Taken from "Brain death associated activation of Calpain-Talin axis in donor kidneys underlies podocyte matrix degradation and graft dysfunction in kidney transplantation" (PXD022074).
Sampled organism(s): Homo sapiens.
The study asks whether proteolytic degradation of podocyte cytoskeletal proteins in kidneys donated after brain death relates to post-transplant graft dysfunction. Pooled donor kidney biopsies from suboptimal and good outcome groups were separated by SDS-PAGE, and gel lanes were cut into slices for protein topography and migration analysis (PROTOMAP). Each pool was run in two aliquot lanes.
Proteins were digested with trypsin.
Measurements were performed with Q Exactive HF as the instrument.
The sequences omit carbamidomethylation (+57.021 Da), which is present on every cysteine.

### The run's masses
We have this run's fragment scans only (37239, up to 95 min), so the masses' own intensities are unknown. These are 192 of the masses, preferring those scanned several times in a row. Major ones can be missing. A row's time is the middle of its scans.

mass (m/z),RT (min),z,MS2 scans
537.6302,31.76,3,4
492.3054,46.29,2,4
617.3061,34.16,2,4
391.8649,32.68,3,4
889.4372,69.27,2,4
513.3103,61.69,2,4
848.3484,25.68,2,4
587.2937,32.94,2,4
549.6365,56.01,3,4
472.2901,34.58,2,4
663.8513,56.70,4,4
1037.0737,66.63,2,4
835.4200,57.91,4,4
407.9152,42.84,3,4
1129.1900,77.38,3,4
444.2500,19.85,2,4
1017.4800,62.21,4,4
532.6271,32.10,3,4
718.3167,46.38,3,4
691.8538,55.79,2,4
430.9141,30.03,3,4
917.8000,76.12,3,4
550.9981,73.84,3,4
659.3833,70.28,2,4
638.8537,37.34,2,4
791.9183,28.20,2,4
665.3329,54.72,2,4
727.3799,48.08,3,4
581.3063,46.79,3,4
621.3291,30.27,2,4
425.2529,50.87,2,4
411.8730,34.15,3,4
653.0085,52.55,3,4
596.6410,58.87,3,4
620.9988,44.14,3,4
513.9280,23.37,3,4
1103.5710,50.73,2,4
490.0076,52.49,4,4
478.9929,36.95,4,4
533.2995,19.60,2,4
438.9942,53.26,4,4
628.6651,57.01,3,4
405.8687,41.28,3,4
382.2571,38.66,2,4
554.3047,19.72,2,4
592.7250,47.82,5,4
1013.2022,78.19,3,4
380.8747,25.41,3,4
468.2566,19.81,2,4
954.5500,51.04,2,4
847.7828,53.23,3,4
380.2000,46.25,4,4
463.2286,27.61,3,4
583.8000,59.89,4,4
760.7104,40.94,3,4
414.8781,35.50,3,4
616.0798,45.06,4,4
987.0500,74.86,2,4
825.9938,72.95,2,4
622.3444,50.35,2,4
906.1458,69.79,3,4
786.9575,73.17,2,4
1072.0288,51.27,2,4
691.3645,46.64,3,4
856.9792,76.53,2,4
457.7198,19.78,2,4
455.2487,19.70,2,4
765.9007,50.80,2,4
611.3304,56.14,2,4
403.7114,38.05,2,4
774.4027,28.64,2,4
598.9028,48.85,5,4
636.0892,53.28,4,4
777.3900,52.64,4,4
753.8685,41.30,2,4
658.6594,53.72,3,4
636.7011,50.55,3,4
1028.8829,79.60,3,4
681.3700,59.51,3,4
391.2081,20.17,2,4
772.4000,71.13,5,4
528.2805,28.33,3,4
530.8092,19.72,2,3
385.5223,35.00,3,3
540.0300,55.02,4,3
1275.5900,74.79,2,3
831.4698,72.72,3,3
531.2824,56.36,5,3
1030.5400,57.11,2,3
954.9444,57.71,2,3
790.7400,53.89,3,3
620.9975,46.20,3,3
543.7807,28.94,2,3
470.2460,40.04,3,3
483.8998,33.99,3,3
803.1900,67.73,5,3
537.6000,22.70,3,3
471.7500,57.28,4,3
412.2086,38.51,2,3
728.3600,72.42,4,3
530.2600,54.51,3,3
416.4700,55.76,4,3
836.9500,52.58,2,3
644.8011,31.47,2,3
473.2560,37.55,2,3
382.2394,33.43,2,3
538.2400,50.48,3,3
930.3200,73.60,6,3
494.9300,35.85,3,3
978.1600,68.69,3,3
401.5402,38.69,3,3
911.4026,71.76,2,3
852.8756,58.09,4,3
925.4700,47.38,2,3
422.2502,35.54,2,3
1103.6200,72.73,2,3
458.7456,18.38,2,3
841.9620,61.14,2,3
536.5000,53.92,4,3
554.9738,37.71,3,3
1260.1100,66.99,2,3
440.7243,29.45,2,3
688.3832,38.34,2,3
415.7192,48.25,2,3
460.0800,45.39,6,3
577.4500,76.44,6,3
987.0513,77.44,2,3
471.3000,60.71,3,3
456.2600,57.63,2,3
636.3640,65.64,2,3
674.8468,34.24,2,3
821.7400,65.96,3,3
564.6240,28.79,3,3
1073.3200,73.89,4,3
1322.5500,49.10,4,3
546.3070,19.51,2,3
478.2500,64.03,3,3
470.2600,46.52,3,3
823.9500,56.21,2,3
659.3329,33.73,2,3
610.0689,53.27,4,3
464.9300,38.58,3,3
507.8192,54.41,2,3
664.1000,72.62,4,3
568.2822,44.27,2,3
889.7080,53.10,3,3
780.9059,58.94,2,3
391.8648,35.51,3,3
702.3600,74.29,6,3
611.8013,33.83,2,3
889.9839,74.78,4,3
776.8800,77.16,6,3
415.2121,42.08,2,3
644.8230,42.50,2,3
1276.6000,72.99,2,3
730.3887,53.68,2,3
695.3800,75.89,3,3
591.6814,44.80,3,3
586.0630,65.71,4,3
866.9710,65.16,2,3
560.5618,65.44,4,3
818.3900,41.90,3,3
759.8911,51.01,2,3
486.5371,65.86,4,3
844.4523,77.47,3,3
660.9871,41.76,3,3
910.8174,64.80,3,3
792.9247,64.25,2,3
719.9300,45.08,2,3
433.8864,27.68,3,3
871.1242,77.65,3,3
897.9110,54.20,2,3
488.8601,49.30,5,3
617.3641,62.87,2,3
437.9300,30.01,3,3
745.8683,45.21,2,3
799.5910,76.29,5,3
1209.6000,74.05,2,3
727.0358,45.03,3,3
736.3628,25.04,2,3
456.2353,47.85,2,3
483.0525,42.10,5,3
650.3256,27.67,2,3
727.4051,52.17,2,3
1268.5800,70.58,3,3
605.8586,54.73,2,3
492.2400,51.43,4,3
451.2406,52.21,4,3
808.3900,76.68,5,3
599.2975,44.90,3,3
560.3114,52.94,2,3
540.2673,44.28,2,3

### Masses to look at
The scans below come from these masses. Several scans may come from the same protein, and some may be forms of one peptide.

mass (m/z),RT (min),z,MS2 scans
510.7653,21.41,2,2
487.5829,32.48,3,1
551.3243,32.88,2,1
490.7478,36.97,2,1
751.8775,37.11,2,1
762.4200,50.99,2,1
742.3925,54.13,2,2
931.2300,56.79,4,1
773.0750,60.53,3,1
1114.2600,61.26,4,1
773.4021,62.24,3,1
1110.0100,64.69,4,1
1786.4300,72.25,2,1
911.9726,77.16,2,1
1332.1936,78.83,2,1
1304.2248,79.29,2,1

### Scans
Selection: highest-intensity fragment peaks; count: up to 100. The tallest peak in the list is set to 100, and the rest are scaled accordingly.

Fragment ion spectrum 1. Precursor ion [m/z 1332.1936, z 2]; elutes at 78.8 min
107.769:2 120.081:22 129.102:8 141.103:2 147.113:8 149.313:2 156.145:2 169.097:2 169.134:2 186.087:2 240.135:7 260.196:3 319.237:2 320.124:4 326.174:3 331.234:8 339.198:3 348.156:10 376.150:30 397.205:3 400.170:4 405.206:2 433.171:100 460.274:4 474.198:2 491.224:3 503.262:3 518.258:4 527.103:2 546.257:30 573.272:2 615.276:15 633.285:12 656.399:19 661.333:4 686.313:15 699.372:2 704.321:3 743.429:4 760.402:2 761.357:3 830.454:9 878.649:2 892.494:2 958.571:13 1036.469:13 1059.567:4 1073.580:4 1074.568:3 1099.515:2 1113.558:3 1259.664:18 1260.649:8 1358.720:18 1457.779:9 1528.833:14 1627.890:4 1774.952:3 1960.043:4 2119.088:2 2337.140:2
Peak labels: 120.081 Imm-F, 129.102 y(1)-H2O, 147.113 y(1), 186.087 int(GQ), 260.196 y(2), 320.124 int(DFG), 331.234 y(3), 348.156 a(3), 376.150 b(3), 397.205 int(PVEA), 433.171 b(4), 460.274 y(4), 518.258 a(5), 546.257 b(5), 615.276 b(6)-H2O, 633.285 b(6), 656.399 y(6), 686.313 b(7)-H2O, 704.321 b(7), 743.429 y(7), 761.357 b(8), 830.454 y(8), 958.571 y(9), 1036.469 b(10), 1059.567 y(20)++, 1073.580 y(10), 1259.664 y(11), 1358.720 y(12), 1457.779 y(13), 1528.833 y(14), 1627.890 y(15), 1774.952 y(16), 1960.043 y(18)
Plausible peptides:
* (ac)-ADFGISAGQFVAVVWDKSSPVEALK	0.99

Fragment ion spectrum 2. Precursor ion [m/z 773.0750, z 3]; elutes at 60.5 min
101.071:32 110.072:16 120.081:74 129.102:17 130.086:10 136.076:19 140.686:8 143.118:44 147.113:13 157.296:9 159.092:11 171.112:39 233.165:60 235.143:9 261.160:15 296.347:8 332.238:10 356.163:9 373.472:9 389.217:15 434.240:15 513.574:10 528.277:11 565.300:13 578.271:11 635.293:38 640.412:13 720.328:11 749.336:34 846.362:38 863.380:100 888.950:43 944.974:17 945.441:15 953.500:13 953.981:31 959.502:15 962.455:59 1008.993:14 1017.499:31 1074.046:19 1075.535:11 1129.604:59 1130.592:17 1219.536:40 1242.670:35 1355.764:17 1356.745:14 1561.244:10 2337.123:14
Peak labels: 101.071 Imm-Q, 120.081 Imm-F, 143.118 a(2), 171.112 b(2), 565.300 b(10)++, 578.271 y(5), 635.293 y(6), 749.336 y(7), 846.362 y(8)-NH3, 863.380 y(8), 888.950 y(16)++, 944.974 y(17)-NH3++, 953.500 y(17)++, 962.455 y(9), 1008.993 y(18)-NH3++, 1017.499 y(18)++, 1074.046 y(19)++, 1075.535 y(10), 1129.604 b(10), 1242.670 b(11), 1355.764 b(12)
Plausible peptides:
* AVLQEFGRIDILVNNGGMSQR	0.99

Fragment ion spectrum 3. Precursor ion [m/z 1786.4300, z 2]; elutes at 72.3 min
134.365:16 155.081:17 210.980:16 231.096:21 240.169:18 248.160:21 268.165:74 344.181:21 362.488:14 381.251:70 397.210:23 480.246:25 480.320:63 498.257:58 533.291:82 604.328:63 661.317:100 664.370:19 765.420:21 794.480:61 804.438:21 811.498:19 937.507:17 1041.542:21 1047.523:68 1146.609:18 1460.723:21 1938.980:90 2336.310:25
Peak labels: 155.081 int(PG), 231.096 b(2), 248.160 y(2), 268.165 int(PGI), 344.181 b(3), 381.251 int(PGII), 397.210 b(4)-H2O, 498.257 b(5)-H2O, 533.291 y(5), 604.328 y(6), 661.317 b(6)-H2O, 804.438 y(8), 1041.542 b(10)-H2O, 1047.523 y(10), 1146.609 y(11), 1938.980 y(19)
Plausible peptides:
* TELATYPGIIVSNICPGPVQSNIVENSLAGEVTK with an M+1 precursor	0.80
* TELATYPGIIVSN(deam)ICPGPVQSNIVENSLAGEVTK	0.10
The extra dalton could be deamidation or an isotope peak.

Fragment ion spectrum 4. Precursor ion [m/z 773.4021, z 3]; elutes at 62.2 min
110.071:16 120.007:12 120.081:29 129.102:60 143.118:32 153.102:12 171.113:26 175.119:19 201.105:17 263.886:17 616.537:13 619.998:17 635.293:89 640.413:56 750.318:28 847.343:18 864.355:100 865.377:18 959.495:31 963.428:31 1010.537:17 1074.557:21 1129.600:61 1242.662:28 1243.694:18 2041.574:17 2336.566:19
Compared with scan 2, this peptide measures about 0.98 Da heavier. Shared peaks include scan 2's b(2), b(10) and y(6). Moved by the same mass, divided by the ion's charge: that scan's y(7) to 750.318, y(8) to 864.355, y(9) to 963.428, y(19)++ to 1074.557.
Peak labels: 120.081 Imm-F, 143.118 a(2), 153.102 b(2)-H2O, 171.113 b(2), 175.119 y(1), 635.293 y(6), 750.318 y(7), 847.343 y(8)-NH3, 864.355 y(8), 963.428 y(9), 1074.557 y(19)++, 1129.600 b(10)
Plausible peptides:
* AVLQEFGRIDILVNN(deam)GGMSQR	0.90

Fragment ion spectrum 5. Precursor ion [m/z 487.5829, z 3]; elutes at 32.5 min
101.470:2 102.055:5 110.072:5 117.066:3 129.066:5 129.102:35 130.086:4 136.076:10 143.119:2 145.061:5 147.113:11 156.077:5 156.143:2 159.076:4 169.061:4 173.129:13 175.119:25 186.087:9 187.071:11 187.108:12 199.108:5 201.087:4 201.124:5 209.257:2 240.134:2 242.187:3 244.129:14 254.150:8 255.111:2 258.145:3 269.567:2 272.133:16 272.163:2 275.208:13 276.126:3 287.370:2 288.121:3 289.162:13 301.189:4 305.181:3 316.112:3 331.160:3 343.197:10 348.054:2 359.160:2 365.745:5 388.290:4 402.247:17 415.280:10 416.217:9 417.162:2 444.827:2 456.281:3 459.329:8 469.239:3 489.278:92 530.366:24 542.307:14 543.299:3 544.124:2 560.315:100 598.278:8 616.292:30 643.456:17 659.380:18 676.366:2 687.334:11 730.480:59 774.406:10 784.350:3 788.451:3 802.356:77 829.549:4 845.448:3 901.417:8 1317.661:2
Peak labels: 102.055 Imm-E, 159.076 int(AS), 173.129 int(SL-CO), 175.119 y(1), 187.071 int(DA), 201.087 int(AE), 201.124 int(SL), 240.134 int(VAS-H2O), 244.129 b(5)++, 254.150 int(ASL-H2O), 258.145 int(VAS), 272.133 y(2)-NH3, 272.163 int(ASL), 288.121 int(ATD), 289.162 y(2), 301.189 b(3), 316.112 int(DAE), 402.247 y(3), 416.217 b(4), 417.162 int(TDAE), 469.239 b(5)-H2O, 489.278 y(4), 542.307 y(5)-H2O, 560.315 y(5), 598.278 b(6)-H2O, 616.292 b(6), 659.380 y(6), 687.334 b(7), 774.406 y(7), 784.350 b(8)-H2O, 802.356 b(8), 845.448 y(8), 901.417 b(9)
Plausible peptides:
* KATDAEADVASLNR	0.99

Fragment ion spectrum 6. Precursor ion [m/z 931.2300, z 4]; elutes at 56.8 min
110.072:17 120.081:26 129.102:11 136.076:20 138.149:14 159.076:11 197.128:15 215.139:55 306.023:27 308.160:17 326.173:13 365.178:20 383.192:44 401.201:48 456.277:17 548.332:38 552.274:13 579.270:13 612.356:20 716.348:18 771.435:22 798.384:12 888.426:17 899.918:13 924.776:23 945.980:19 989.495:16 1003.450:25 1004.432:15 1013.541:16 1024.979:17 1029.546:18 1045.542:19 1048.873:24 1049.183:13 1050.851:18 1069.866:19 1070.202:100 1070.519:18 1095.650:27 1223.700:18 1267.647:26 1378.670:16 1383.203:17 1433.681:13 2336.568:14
Peak labels: 136.076 Imm-Y, 159.076 int(TG), 197.128 int(PV), 215.139 a(2), 326.173 b(3)-H2O, 383.192 b(4)-H2O, 401.201 b(4), 548.332 y(10)++, 612.356 y(12)++, 771.435 y(7), 945.980 y(17)++, 989.495 y(27)+++, 1013.541 y(19)-CH4SO++, 1045.542 y(19)++, 1050.851 y(29)+++, 1069.866 y(30)+++, 1070.202 y(30)+++ 13C, 1095.650 y(10), 1223.700 y(12), 1267.647 y(23)++
Plausible peptides:
* EITGIGPSTTTETETIAKYEIM(ox)DGAPVKGESIPIR with an M+1 precursor	0.90

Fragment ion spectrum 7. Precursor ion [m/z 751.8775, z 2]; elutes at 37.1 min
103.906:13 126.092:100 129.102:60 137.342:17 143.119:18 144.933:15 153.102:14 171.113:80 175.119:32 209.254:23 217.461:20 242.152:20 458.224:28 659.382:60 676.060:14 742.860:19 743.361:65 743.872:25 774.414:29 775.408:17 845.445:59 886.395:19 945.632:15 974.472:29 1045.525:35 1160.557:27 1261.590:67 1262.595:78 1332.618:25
Compared with scan 5, this peptide measures about 42.01 Da heavier. The peaks in common include that scan's y(1), y(6), y(7) and y(8). Shifted by that mass: scan 5's b(4) to 458.224.
Peak labels: 143.119 a(1), 171.113 b(1), 175.119 y(1), 242.152 b(2), 458.224 b(4), 659.382 y(6), 742.860 precursor-H2O++, 743.361 precursor-NH3++, 774.414 y(7), 845.445 y(8), 974.472 y(9), 1045.525 y(10), 1160.557 y(11), 1261.590 y(12), 1262.595 y(12) 13C, 1332.618 y(13)
Plausible peptides:
* (ac)-KATDAEADVASLNR	0.90

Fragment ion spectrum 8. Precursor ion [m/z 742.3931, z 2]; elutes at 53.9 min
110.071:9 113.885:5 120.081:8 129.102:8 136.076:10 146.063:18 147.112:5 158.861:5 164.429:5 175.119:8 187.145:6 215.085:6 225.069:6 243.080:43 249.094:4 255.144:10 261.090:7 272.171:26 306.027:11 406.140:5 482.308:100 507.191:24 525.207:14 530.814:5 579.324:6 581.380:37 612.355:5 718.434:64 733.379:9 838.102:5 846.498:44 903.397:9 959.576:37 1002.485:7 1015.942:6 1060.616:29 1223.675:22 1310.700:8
Peak labels: 110.071 Imm-H, 136.076 Imm-Y, 146.063 a(1), 175.119 y(1), 243.080 b(2)-H2O, 255.144 y(2)-NH3, 261.090 b(2), 272.171 y(2), 406.140 b(3)-H2O, 482.308 y(4), 507.191 b(4)-H2O, 525.207 b(4), 530.814 y(9)++, 581.380 y(5), 612.355 y(10)++, 718.434 y(6), 733.379 precursor-H2O++, 846.498 y(7), 903.397 b(7), 959.576 y(8), 1002.485 b(8), 1060.616 y(9), 1223.675 y(10), 1310.700 y(11)
Plausible peptides:
* (ac)-MSYTLQHVPIPR	0.90

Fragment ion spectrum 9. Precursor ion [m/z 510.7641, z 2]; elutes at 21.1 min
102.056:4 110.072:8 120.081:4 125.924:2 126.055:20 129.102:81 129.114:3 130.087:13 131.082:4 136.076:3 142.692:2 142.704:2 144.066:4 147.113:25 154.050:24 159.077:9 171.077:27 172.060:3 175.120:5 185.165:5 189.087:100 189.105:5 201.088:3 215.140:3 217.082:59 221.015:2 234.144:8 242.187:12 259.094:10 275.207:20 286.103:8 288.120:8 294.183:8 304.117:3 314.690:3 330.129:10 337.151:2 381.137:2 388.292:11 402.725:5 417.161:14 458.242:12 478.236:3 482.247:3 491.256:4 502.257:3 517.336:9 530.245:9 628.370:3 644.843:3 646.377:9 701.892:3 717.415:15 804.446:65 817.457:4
Peak labels: 102.056 Imm-E, 129.102 y(1)-H2O, 130.087 y(1)-NH3, 131.082 int(SA-CO), 147.113 y(1), 159.077 int(SA), 189.087 a(2), 201.088 int(AE), 217.082 b(2), 242.187 int(LK), 259.094 int(EE), 275.207 y(2), 286.103 b(3)-H2O, 288.120 int(ESA), 304.117 b(3), 314.690 y(5)-H2O++, 330.129 int(AEE), 388.292 y(3), 402.725 y(7)++, 417.161 int(ESAE), 458.242 y(8)-H2O++, 517.336 y(4), 628.370 y(5)-H2O, 646.377 y(5), 717.415 y(6), 804.446 y(7)
Plausible peptides:
* SESAEELKK	0.99

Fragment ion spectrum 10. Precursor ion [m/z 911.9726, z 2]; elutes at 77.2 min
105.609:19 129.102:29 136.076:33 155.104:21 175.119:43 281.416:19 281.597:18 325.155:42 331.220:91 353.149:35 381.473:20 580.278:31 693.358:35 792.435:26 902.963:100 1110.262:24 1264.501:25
Peak labels: 136.076 Imm-Y, 175.119 y(1), 325.155 a(2), 331.220 y(2), 353.149 b(2), 580.278 b(4), 693.358 b(5), 792.435 b(6), 902.963 precursor-H2O++
Plausible peptides:
* (ac)-YFLNLVLVDEEDRR	0.40

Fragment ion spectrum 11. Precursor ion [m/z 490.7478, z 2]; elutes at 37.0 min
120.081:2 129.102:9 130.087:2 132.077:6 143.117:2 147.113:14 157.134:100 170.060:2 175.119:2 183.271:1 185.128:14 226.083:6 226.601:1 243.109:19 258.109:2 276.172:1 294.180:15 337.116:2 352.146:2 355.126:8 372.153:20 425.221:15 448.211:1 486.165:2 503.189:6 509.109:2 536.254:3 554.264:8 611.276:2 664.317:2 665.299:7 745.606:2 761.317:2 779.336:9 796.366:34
Peak labels: 120.081 Imm-F, 129.102 y(1)-H2O, 130.087 y(1)-NH3, 147.113 y(1), 157.134 a(2), 185.128 b(2), 243.109 int(NQ), 258.109 int(QE), 276.172 y(2)-H2O, 294.180 y(2), 372.153 int(NQE), 425.221 y(3), 503.189 int(NQEM), 536.254 y(4)-H2O, 554.264 y(4), 664.317 y(5)-H2O, 665.299 y(5)-NH3, 779.336 y(6)-NH3, 796.366 y(6)
Plausible peptides:
* AINQEMFK	0.99

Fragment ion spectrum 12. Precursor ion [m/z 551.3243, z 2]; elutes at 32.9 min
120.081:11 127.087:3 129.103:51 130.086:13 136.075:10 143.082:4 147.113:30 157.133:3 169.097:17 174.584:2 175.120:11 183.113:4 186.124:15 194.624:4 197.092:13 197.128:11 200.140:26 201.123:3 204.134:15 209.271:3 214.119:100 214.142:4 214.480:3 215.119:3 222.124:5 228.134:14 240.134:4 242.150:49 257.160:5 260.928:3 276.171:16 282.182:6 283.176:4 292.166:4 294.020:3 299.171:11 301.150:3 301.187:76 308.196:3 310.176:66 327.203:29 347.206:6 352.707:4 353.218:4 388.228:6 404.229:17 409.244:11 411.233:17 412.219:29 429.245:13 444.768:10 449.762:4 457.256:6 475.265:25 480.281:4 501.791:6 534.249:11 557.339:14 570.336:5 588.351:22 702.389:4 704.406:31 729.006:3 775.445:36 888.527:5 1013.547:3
Peak labels: 120.081 Imm-F, 129.103 y(1)-H2O, 130.086 y(1)-NH3, 147.113 y(1), 186.124 a(2), 197.092 b(2)-NH3, 200.140 int(NL-CO), 204.134 y(2), 214.119 b(2), 228.134 int(NL), 257.160 int(KQ), 276.171 int(FK), 283.176 y(3)-H2O, 299.171 int(NLA), 301.187 y(3), 310.176 b(3)-NH3, 327.203 b(3), 347.206 int(AFK), 352.707 y(6)++, 388.228 y(7)++, 404.229 int(FKQ), 411.233 y(4)-H2O, 412.219 y(4)-NH3, 429.245 y(4), 444.768 y(8)++, 449.762 b(8)++, 475.265 int(AFKQ), 501.791 y(9)++, 557.339 y(5), 704.406 y(6), 775.445 y(7), 888.527 y(8)
Plausible peptides:
* VNLAFKQPGK	0.99

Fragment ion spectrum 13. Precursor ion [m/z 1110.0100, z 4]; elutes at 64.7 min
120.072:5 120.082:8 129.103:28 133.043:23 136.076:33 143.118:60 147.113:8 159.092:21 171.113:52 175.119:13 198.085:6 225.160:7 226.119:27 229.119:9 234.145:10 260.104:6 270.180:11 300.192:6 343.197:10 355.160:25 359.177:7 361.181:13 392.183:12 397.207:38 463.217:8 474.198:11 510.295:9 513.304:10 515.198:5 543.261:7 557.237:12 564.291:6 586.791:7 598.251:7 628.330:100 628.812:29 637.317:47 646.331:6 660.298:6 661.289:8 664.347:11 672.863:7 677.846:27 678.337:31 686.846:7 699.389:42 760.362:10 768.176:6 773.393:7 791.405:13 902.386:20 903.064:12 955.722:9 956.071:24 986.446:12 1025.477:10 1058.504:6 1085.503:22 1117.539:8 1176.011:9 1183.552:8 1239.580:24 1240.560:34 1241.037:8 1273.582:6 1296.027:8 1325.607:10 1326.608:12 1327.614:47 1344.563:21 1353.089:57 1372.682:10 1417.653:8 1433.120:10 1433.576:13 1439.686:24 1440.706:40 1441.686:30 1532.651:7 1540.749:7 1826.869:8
Peak labels: 120.082 Imm-F, 129.103 y(1)-H2O, 133.043 Imm-C(cam), 136.076 Imm-Y, 143.118 a(2), 147.113 y(1), 159.092 Imm-W, 171.113 b(2), 226.119 int(PQ), 229.119 int(DL), 234.145 y(2), 260.104 int(VC), 270.180 b(3), 300.192 int(TVV), 343.197 int(VDK), 355.160 int(PQE), 359.177 int(VVC), 397.207 y(3), 474.198 int(PDFN), 510.295 y(4), 513.304 b(5), 586.791 b(10)++, 598.251 int(PQEQD), 628.812 b(11)-NH3++, 637.317 b(11)++, 677.846 b(12)-H2O++, 678.337 b(12)-NH3++, 686.846 b(12)++, 699.389 b(6), 902.386 y(22)+++, 955.722 y(23)+++, 1117.539 y(9), 1176.011 y(19)++, 1296.027 y(21)-NH3++, 1344.563 y(22)-NH3++, 1353.089 y(22)++, 1372.682 b(12), 1417.653 y(11), 1433.120 y(23)++
Plausible peptides:
* AVVDKWPDFNTVVVCPQEQDMTDDLDHYTNTYQIYSK with an M+2 precursor	0.90

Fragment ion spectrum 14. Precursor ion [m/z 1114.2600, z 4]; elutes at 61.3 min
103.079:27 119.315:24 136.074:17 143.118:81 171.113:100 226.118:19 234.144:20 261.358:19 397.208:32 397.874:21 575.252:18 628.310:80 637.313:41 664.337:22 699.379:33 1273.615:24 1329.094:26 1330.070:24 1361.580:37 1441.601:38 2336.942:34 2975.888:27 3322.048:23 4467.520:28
Peak labels: 136.074 Imm-Y, 143.118 a(2), 171.113 b(2), 226.118 int(PQ), 234.144 y(2), 397.208 y(3), 628.310 b(11)-H2O++, 637.313 b(11)++, 699.379 b(6), 1273.615 b(11), 1361.580 y(22)++, 1441.601 y(23)++
Plausible peptides:
* AVVDKWPDFNTVVVCPQEQDM(ox)TDDLDHYTN(deam)TYQIYSK with an M+2 precursor	0.30
* AVVDKWPDFNTVVVCPQ(deam)EQDM(ox)TDDLDHYTNTYQIYSK with an M+2 precursor	0.10
* AVVDKWPDFNTVVVCPQEQ(deam)DM(ox)TDDLDHYTNTYQIYSK with an M+2 precursor	0.10
* AVVDKWPDFNTVVVCPQEQDM(ox)TDDLDHYTNTYQ(deam)IYSK with an M+2 precursor	0.10

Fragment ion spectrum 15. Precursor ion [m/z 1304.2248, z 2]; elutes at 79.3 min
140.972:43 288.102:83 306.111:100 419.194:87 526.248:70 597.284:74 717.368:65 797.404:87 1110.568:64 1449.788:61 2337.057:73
Peak labels: 288.102 b(3)-H2O, 306.111 b(3), 419.194 b(4), 526.248 y(4), 597.284 y(5), 717.368 b(8), 797.404 y(7), 1110.568 y(10)
Plausible peptides:
* GTM(ox)IVGAATGGILLLLDVVSLAYESK	0.90

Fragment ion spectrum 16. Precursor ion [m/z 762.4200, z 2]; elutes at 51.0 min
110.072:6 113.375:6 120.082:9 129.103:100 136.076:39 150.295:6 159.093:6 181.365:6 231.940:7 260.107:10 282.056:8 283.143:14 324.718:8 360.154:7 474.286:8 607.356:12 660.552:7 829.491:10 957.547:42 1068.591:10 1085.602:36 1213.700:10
Peak labels: 120.082 Imm-F, 136.076 Imm-Y, 159.093 Imm-W, 283.143 a(2), 474.286 y(3), 607.356 y(9)++, 829.491 y(6), 957.547 y(7), 1068.591 y(8)-NH3, 1085.602 y(8), 1213.700 y(9)
Plausible peptides:
* YFKQQEIILWR	0.99

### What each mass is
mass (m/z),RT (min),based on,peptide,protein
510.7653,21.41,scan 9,SESAEELKK,APOL2
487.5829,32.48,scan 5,KATDAEADVASLNR,TPM1 (or a close relative)
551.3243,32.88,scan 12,VNLAFKQPGK,VPS26A
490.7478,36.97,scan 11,AINQEMFK,GLYAT
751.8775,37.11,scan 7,(ac)-KATDAEADVASLNR,TPM1 (or a close relative)
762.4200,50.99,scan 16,YFKQQEIILWR,VPS26A
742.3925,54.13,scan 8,(ac)-MSYTLQHVPIPR,GLYAT
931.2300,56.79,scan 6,EITGIGPSTTTETETIAKYEIM(ox)DGAPVKGESIPIR with an M+1 precursor,VPS26A
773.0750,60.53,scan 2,AVLQEFGRIDILVNNGGMSQR,DHRS7
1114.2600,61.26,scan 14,AVVDKWPDFNTVVVCPQEQDM(ox)TDDLDHYTN(deam)TYQIYSK with an M+2 precursor (only a guess),"GLYAT, if the peptide is right"
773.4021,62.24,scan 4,AVLQEFGRIDILVNN(deam)GGMSQR,DHRS7
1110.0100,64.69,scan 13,AVVDKWPDFNTVVVCPQEQDMTDDLDHYTNTYQIYSK with an M+2 precursor,GLYAT
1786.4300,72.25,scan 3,TELATYPGIIVSNICPGPVQSNIVENSLAGEVTK with an M+1 precursor (uncertain),DHRS7
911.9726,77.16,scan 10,(ac)-YFLNLVLVDEEDRR (only a guess),"VPS26A, if the peptide is right"
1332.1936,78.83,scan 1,(ac)-ADFGISAGQFVAVVWDKSSPVEALK,CIAPIN1
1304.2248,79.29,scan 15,GTM(ox)IVGAATGGILLLLDVVSLAYESK,APOL2

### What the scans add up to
- Scans 2, 3 and 4: 2 peptides of Dehydrogenase/reductase SDR family member 7 (DHRS7, Q9Y394). These scans cover residues 124-144 and 219-252 of its 339 residues.
- Scans 6, 12 and 16: 3 peptides of Vacuolar protein sorting-associated protein 26A (VPS26A, O75436). These scans cover residues 52-61, 215-249 and 286-296 of its 327 residues. Scan 10 may belong here too.
- Scans 8, 11 and 13: 3 peptides of Glycine N-acyltransferase (GLYAT, Q6IB77). These scans cover residues 45-81, 162-169 and 275-286 of its 296 residues. Scan 14 may belong here too.
- Scans 9 and 15: 2 peptides of Apolipoprotein L2 (APOL2, Q9BQE5). These scans cover residues 271-296 and 304-312 of its 337 residues.